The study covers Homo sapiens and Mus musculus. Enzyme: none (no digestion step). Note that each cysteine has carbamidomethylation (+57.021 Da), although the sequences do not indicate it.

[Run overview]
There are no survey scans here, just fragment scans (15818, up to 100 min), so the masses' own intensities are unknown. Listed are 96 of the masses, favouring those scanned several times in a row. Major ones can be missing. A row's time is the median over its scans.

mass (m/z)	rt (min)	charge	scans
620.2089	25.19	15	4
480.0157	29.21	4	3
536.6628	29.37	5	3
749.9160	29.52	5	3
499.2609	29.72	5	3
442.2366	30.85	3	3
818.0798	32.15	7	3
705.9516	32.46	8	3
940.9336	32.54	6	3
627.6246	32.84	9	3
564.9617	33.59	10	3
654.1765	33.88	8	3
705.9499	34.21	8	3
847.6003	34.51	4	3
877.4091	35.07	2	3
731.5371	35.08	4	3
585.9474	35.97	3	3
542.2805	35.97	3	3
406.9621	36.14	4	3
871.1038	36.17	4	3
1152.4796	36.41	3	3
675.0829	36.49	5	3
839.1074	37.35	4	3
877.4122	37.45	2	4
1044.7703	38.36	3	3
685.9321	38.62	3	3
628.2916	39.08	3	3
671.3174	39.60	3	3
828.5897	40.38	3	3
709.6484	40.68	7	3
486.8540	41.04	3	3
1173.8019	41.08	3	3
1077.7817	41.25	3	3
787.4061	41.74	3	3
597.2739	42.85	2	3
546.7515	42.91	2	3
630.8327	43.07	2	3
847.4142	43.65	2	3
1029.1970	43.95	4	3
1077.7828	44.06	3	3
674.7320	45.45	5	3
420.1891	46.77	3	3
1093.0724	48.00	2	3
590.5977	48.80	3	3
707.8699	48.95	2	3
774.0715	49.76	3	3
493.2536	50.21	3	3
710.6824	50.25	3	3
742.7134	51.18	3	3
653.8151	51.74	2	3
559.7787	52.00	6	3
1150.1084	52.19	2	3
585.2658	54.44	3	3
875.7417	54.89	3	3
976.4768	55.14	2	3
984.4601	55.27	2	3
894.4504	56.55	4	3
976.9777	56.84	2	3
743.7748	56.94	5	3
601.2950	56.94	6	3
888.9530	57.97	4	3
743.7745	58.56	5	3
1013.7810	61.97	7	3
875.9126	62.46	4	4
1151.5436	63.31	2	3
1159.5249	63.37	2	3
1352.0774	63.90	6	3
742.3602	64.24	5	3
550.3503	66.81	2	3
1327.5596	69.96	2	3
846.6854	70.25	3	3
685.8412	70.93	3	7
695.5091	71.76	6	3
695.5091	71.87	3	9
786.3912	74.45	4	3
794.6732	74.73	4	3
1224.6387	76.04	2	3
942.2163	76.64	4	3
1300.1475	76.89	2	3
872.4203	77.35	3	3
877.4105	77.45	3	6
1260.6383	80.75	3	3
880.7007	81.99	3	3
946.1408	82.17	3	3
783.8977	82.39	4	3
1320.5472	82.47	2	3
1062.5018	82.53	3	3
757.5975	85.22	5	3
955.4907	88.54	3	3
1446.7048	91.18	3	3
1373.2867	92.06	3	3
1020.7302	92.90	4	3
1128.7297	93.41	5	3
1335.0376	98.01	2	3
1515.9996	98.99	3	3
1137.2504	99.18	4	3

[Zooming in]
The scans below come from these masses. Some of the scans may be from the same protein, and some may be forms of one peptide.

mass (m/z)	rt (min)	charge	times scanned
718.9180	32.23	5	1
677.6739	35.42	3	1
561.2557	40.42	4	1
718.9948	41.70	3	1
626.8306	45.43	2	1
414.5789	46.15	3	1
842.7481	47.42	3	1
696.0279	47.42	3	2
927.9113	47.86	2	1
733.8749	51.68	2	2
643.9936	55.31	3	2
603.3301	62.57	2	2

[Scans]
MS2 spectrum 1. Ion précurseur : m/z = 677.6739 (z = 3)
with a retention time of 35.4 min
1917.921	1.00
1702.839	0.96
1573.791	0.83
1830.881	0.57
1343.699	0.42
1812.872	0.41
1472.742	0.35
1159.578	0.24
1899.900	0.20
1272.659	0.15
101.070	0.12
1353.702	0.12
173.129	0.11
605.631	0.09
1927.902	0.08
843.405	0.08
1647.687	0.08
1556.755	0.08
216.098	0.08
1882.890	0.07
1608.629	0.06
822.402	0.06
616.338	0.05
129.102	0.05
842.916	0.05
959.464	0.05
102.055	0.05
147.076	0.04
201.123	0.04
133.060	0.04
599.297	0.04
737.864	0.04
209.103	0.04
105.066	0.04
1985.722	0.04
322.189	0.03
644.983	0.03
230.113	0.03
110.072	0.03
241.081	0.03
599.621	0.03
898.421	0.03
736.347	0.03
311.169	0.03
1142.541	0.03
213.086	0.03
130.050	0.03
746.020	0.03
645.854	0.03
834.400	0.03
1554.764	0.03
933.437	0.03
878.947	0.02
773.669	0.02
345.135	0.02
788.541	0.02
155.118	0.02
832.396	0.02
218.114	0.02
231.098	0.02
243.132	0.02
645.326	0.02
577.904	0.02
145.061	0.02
Interpreted peaks:
mz,ion
147.076,y1 +Q
218.114,y2 +A
616.338,y5 +RLE
1159.578,y10
1272.659,y11 +L
1343.699,y12 +A
1472.742,y13 +E
1573.791,y14 +T
1702.839,y15 +E
1830.881,y16 +Q
1917.921,y17 +S
959.464,y17++
201.123,b2 +LS
130.050,y1-NH3
1556.755,y14-NH3
842.916,y15-H2O++
843.405,y15-NH3++
1812.872,y16-H2O
1899.900,y17-H2O
311.169,b3-H2O
173.129,a2
213.086,internal ET-H2O
216.098,internal SQ
231.098,internal ET
243.132,internal LE
101.070,immonium Q
102.055,immonium E
Peptide call: LSQETEALGRSQDRLEAQ
Posterior probability: 0.99

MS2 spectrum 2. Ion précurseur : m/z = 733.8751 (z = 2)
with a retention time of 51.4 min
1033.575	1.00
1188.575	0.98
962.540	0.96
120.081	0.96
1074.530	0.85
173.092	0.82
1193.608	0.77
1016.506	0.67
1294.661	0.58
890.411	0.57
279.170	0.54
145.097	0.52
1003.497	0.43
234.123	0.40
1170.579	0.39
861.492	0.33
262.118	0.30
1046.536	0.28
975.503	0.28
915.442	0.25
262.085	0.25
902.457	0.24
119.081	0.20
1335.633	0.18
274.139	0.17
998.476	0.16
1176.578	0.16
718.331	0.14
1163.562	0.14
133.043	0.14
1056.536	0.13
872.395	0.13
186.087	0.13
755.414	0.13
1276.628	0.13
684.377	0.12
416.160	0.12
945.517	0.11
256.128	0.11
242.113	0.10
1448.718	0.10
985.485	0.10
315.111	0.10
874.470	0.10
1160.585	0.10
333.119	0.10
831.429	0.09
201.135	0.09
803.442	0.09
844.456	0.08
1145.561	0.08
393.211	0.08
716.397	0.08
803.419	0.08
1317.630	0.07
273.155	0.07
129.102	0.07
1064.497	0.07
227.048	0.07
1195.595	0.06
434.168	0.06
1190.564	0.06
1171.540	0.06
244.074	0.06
Interpreted peaks:
mz,ion
279.170,y2 +FL
393.211,y3 +N
861.492,y7
962.540,y8 +T
1033.575,y9 +A
1193.608,y10 +C
1294.661,y11 +T
173.092,b2 +TA
274.139,b3 +T
434.168,b4 +C
890.411,b8
1003.497,b9 +L
1074.530,b10 +A
1188.575,b11 +N
1335.633,b12 +F
945.517,y8-NH3
1176.578,y10-NH3
256.128,b3-H2O
416.160,b4-H2O
872.395,b8-H2O
985.485,b9-H2O
1171.540,b11-NH3
1317.630,b12-H2O
145.097,a2
975.503,a9
1046.536,a10
1160.585,a11
186.087,internal AN
234.123,internal NF-CO
244.074,internal TC-H2O
262.085,internal TC
262.118,internal NF
120.081,immonium F
133.043,immonium C(cam)
Peptide call: TATCATQRLANFL
Posterior probability: 0.99

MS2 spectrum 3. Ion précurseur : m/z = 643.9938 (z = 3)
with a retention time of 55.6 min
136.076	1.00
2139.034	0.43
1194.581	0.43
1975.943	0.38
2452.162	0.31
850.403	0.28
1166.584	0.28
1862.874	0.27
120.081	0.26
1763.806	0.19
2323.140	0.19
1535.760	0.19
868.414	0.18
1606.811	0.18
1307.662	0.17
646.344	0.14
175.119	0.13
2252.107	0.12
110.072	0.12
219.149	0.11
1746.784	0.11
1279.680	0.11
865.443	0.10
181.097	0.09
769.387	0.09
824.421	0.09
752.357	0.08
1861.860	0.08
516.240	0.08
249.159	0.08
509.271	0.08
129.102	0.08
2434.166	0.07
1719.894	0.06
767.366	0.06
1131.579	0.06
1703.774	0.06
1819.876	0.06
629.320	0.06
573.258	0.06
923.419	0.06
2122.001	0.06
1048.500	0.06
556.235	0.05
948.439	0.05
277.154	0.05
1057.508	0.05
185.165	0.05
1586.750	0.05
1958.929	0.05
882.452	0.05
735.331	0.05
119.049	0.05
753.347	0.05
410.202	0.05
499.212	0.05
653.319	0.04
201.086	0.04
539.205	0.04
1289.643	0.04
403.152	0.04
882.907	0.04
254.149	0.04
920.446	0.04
Interpreted peaks:
mz,ion
181.097,y1 +Y-(amid)
753.347,y7
1048.500,y10 +PPT
403.152,b4
516.240,b5 +L
573.258,b6 +G
769.387,b8 +PV
882.452,b9 +L
735.331,y7-H2O
499.212,b5-NH3
556.235,b6-NH3
752.357,b8-NH3
865.443,b9-NH3
254.149,internal GPV
410.202,internal PPTN
509.271,internal PPTNV
136.076,immonium Y
Peptide call: SSNNLGPVLPPTNVGSNTY-(amid)
Posterior probability: 0.90

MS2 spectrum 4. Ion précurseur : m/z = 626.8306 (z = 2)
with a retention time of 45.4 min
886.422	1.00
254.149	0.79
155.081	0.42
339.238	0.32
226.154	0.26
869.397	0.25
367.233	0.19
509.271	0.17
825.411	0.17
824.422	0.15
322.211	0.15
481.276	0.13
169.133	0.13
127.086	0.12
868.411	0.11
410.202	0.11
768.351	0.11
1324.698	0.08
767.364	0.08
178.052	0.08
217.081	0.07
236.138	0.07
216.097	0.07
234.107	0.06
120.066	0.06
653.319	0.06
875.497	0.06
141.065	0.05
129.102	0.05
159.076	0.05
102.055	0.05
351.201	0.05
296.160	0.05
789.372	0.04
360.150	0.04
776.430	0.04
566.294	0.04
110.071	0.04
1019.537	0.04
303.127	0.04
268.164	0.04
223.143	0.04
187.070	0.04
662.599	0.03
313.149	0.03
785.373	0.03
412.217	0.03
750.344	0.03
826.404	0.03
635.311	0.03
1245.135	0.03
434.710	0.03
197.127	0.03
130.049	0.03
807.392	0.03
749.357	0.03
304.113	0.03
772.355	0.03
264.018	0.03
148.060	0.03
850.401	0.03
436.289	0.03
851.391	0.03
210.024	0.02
Interpreted peaks:
mz,ion
120.066,y1 +T
234.107,y2 +N
789.372,y8
886.422,y9 +P
155.081,b2 +GP
254.149,b3 +V
367.233,b4 +L
776.430,b8
875.497,b9 +V
1019.537,b11 +GS
102.055,y1-H2O
216.097,y2-H2O
217.081,y2-NH3
303.127,y3-H2O
304.113,y3-NH3
360.150,y4-H2O
772.355,y8-NH3
868.411,y9-H2O
869.397,y9-NH3
236.138,b3-H2O
127.086,a2
226.154,a3
339.238,a4
169.133,internal PV-CO
197.127,internal PV
296.160,internal PPT
313.149,internal PTN
410.202,internal PPTN
412.217,internal PTNV
509.271,internal PPTNV
566.294,internal PPTNVG
Peptide call: GPVLPPTNVGSNT
Posterior probability: 0.99

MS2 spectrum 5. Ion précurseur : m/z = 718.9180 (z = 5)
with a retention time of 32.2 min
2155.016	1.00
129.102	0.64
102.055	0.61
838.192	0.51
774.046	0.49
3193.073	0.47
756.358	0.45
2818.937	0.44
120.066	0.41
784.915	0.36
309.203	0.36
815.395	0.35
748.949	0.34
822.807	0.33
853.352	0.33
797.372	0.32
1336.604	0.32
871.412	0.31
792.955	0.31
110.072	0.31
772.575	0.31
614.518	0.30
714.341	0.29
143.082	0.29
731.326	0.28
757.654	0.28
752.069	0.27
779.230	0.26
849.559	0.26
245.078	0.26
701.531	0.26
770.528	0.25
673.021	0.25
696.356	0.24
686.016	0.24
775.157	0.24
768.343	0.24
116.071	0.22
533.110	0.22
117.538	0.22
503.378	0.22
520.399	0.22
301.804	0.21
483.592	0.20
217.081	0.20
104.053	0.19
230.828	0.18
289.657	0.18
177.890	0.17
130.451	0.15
Interpreted peaks: -
Peptide call: unidentified

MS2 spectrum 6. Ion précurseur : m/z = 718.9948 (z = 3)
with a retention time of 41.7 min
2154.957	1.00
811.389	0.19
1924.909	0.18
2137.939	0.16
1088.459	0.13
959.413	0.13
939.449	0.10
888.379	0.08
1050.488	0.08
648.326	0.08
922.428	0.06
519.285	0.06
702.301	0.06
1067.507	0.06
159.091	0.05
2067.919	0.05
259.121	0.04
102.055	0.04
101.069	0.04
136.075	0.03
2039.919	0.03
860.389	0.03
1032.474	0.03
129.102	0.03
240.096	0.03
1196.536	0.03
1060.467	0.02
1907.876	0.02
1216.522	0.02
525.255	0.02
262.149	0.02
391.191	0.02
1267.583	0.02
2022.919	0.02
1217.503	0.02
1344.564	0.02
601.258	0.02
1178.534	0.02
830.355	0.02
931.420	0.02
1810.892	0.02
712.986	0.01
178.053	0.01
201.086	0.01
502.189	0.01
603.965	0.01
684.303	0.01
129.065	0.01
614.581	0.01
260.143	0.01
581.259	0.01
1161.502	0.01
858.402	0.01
Interpreted peaks:
mz,ion
262.149,y2 +RS
391.191,y3 +E
519.285,y4 +K
260.143,y4++
648.326,y5 +E
811.389,y6 +Y
939.449,y7 +Q
1067.507,y8 +Q
1196.536,y9 +E
1267.583,y10 +A
603.965,y14+++
1924.909,y15 +D
2039.919,y16 +D
502.189,b4
601.258,b5 +V
702.301,b6 +T
888.379,b7 +W
959.413,b8 +A
1088.459,b9 +E
1216.522,b10 +Q
1344.564,b11 +Q
922.428,y7-NH3
1050.488,y8-NH3
525.255,y8-H2O++
1178.534,y9-H2O
1907.876,y15-NH3
2022.919,y16-NH3
860.389,a7
931.420,a8
1060.467,a9
712.986,p-H2O+++
2154.957,p
201.086,internal AE
101.069,immonium Q
102.055,immonium E
136.075,immonium Y
159.091,immonium W
Peptide call: DDDRVTWAEQQYEKERS
Posterior probability: 0.99

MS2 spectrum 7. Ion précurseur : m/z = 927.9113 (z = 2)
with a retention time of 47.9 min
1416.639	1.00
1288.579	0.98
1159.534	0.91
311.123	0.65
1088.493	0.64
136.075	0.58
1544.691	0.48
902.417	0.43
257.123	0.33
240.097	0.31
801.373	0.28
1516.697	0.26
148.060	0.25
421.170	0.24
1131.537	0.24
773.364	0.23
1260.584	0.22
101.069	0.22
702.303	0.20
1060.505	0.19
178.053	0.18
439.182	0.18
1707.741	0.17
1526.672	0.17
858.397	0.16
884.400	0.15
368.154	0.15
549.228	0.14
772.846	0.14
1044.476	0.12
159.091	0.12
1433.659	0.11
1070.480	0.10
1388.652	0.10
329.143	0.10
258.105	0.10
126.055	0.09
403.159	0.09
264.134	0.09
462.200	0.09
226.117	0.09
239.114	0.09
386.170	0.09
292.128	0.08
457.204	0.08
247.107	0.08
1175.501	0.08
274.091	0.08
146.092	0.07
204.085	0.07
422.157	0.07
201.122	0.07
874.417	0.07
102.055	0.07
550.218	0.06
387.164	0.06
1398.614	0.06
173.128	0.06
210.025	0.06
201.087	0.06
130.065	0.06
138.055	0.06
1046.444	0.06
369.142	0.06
Interpreted peaks:
mz,ion
148.060,y1 +E
311.123,y2 +Y
439.182,y3 +Q
201.122,b2 +LS
702.303,b6
801.373,b7 +V
902.417,b8 +T
1088.493,b9 +W
1159.534,b10 +A
1288.579,b11 +E
1416.639,b12 +Q
1544.691,b13 +Q
772.846,b13++
1707.741,b14 +Y
421.170,y3-H2O
422.157,y3-NH3
549.228,y4-H2O
550.218,y4-NH3
884.400,b8-H2O
1070.480,b9-H2O
1398.614,b12-H2O
1526.672,b13-H2O
173.128,a2
874.417,a8
1060.505,a9
1131.537,a10
1260.584,a11
1516.697,a13
201.087,internal AE
257.123,internal QQ
264.134,internal QY-CO
292.128,internal QY
329.143,internal AEQ
387.164,internal DDR
457.204,internal AEQQ
101.069,immonium Q
102.055,immonium E
136.075,immonium Y
159.091,immonium W
Peptide call: LSDDDRVTWAEQQYE
Posterior probability: 0.99

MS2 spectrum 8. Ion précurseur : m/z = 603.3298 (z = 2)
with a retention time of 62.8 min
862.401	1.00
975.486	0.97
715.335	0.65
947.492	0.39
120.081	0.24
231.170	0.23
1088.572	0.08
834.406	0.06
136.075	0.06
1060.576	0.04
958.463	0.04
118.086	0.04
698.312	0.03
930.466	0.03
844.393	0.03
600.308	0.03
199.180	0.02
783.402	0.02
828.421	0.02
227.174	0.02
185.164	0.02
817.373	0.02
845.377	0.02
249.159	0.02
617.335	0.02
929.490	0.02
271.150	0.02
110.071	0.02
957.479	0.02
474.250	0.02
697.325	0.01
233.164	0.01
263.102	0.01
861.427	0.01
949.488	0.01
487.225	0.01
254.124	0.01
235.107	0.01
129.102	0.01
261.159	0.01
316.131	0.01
Interpreted peaks:
mz,ion
118.086,y1 +V
231.170,y2 +L
271.150,b2 +NR
487.225,b4 +ES
600.308,b5 +L
715.335,b6 +D
862.401,b7 +F
975.486,b8 +L
1088.572,b9 +L
254.124,b2-NH3
697.325,b6-H2O
698.312,b6-NH3
844.393,b7-H2O
845.377,b7-NH3
957.479,b8-H2O
958.463,b8-NH3
834.406,a7
947.492,a8
1060.576,a9
199.180,internal LL-CO
227.174,internal LL
233.164,internal FL-CO
235.107,internal DF-CO
261.159,internal FL
263.102,internal DF
120.081,immonium F
Peptide call: NRESLDFLLV
Posterior probability: 0.98

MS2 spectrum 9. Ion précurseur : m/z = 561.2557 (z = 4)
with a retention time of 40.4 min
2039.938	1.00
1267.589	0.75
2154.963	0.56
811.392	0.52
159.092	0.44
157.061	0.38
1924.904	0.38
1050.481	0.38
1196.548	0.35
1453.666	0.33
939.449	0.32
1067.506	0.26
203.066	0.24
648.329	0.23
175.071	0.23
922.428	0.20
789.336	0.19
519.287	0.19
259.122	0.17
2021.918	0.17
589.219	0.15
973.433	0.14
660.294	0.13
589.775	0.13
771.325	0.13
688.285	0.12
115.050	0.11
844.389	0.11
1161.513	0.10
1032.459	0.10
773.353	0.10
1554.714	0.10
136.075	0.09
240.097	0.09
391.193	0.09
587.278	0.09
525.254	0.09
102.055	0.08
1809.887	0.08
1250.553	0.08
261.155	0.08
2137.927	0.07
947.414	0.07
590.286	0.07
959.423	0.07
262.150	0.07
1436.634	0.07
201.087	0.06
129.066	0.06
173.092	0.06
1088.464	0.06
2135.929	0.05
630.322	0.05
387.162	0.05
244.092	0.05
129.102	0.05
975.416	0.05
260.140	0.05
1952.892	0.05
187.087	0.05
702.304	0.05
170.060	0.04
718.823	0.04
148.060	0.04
Compared with scan 6, the neutral mass is about 87.03 Da heavier. Recurring here: that scan's y5, y6, y7, y8, y9, y10, y15 and y16. Shifted by that mass: that scan's b4 to 589.219 (b5 here), b5 to 688.285 (b6 here), b6 to 789.336 (b7 here), b7 to 975.416 (b8 here).
Interpreted peaks:
mz,ion
262.150,y2 +RS
391.193,y3 +E
519.287,y4 +K
648.329,y5 +E
811.392,y6 +Y
939.449,y7 +Q
1067.506,y8 +Q
1196.548,y9 +E
1267.589,y10 +A
1453.666,y11 +W
1554.714,y12 +T
1809.887,y14 +RV
1924.904,y15 +D
2039.938,y16 +D
2154.963,y17 +D
203.066,b2 +SD
589.219,b5 +DDR
688.285,b6 +V
789.336,b7 +T
975.416,b8 +W
630.322,y5-H2O
922.428,y7-NH3
1050.481,y8-NH3
525.254,y8-H2O++
589.775,y9-H2O++
1250.553,y10-NH3
1436.634,y11-NH3
718.823,y11-NH3++
2021.918,y16-H2O
2137.927,y17-NH3
771.325,b7-H2O
175.071,a2
660.294,a6
947.414,a8
173.092,internal AE-CO
201.087,internal AE
387.162,internal DDR
102.055,immonium E
136.075,immonium Y
159.092,immonium W
Peptide call: SDDDRVTWAEQQYEKERS
Posterior probability: 0.99

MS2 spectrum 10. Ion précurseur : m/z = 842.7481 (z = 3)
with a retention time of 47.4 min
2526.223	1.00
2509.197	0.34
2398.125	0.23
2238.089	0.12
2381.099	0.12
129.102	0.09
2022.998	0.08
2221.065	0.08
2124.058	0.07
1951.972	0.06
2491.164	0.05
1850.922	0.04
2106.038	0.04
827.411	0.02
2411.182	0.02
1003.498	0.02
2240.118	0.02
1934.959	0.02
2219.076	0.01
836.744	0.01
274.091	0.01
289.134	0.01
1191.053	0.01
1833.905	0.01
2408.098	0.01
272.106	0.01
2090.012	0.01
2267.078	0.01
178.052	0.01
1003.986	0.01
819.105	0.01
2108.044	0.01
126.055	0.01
Interpreted peaks:
mz,ion
1951.972,y17
2022.998,y18 +A
2124.058,y19 +T
2238.089,y20 +N
2398.125,y21 +C
289.134,b2 +KC
1850.922,b16
2106.038,b18 +VR
1934.959,y17-NH3
1003.498,y18-NH3++
2221.065,y20-NH3
2381.099,y21-NH3
1191.053,y21-NH3++
272.106,b2-NH3
1833.905,b16-NH3
836.744,p-H2O+++
2526.223,p
Peptide call: KCNTATCATQRLANFLVRSSNN
Posterior probability: 0.90

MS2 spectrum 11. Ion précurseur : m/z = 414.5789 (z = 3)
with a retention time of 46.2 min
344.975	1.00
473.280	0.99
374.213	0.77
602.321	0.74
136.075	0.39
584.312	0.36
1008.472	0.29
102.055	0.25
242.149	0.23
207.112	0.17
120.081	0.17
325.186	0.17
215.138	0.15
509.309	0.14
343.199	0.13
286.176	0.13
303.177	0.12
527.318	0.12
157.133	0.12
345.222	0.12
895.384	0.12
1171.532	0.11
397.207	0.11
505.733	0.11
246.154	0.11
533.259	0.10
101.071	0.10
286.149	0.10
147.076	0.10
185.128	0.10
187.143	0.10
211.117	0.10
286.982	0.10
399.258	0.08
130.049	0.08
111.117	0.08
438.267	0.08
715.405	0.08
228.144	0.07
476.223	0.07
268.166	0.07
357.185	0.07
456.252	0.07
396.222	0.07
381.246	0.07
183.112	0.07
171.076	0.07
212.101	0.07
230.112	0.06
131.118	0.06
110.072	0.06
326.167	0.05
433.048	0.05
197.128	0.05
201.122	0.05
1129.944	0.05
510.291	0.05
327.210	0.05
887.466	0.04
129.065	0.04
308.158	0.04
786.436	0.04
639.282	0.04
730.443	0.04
Interpreted peaks:
mz,ion
147.076,y1 +Q
303.177,y2 +R
374.213,y3 +A
473.280,y4 +V
602.321,y5 +E
715.405,y6 +L
786.436,y7 +A
242.149,b2 +LQ
343.199,b3 +T
527.318,b5 +LA
129.065,y1-H2O
130.049,y1-NH3
286.149,y2-NH3
357.185,y3-NH3
456.252,y4-NH3
584.312,y5-H2O
325.186,b3-H2O
326.167,b3-NH3
438.267,b4-H2O
509.309,b5-H2O
510.291,b5-NH3
157.133,internal LA-CO
185.128,internal LA
187.143,internal TL-CO
197.128,internal TL-H2O
212.101,internal QT-H2O
215.138,internal TL
228.144,internal AR
230.112,internal QT
268.166,internal TLA-H2O
286.176,internal TLA
327.210,internal VAR
399.258,internal TLAL
101.071,immonium Q
102.055,immonium E
Peptide call: LQTLALEVARQ
Posterior probability: 0.90

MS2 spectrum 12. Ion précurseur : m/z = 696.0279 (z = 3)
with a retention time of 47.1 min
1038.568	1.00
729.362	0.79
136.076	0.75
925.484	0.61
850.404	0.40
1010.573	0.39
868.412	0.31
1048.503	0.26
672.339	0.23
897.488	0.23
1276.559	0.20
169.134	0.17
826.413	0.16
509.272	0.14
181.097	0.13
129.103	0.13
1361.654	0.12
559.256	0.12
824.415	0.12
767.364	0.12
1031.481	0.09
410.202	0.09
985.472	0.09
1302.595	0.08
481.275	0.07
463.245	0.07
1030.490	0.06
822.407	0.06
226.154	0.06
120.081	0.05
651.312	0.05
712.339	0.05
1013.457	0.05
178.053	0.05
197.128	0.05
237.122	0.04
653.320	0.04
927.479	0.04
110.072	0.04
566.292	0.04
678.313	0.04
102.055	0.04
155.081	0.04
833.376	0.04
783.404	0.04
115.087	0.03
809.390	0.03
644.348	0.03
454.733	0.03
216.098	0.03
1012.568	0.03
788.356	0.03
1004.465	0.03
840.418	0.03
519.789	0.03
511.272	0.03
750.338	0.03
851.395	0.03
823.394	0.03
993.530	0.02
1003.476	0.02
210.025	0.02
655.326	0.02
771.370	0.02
Compared with scan 3, the neutral mass is about 156.10 Da heavier. Shared peaks include that scan's y1 and y10. Moved by the same mass: scan 3's b4 to 559.256 (b5 here), b5 to 672.339 (b6 here), b6 to 729.362 (b7 here), b8 to 925.484 (b9 here), b9 to 1038.568 (b10 here).
Interpreted peaks:
mz,ion
181.097,y1 +Y-(amid)
1048.503,y10
559.256,b5
672.339,b6 +L
729.362,b7 +G
826.413,b8 +P
925.484,b9 +V
463.245,b9++
1038.568,b10 +L
519.789,b10++
1030.490,y10-H2O
1031.481,y10-NH3
712.339,b7-NH3
809.390,b8-NH3
454.733,b9-NH3++
511.272,b10-NH3++
644.348,a6
897.488,a9
1010.573,a10
155.081,internal GP
169.134,internal PV-CO
197.128,internal PV
216.098,internal TN
410.202,internal PPTN
509.272,internal PPTNV
566.292,internal PPTNVG
136.076,immonium Y
Peptide call: RSSNNLGPVLPPTNVGSNTY-(amid)
Posterior probability: 0.85
Other candidates: another sequence or form, 0.15

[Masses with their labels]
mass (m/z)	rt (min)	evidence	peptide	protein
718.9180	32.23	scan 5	no label	-
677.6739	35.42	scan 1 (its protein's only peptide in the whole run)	LSQETEALGRSQDRLEAQ	Nucb1 (rests on one peptide)
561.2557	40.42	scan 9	SDDDRVTWAEQQYEKERS	Pcsk1
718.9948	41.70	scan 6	DDDRVTWAEQQYEKERS	Pcsk1
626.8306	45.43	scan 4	GPVLPPTNVGSNT	Iapp
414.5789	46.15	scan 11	LQTLALEVARQ	Ins1
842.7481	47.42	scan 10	KCNTATCATQRLANFLVRSSNN	Iapp
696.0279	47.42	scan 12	RSSNNLGPVLPPTNVGSNTY-(amid)	Iapp
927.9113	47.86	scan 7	LSDDDRVTWAEQQYE	Pcsk1
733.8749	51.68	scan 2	TATCATQRLANFL	Iapp
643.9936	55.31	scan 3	SSNNLGPVLPPTNVGSNTY-(amid)	Iapp
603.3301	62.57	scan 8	NRESLDFLLV	Iapp

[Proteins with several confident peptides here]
- Scans 2, 3, 4, 8, 10 and 12: 6 peptides of Islet amyloid polypeptide (Iapp, P12968, Mus musculus). These scans cover residues 38-74 and 84-93 of its 93 residues.
- Scans 6, 7 and 9: 3 peptides of Neuroendocrine convertase 1 (Pcsk1, P63239, Mus musculus). These scans cover residues 90-108 of its 753 residues.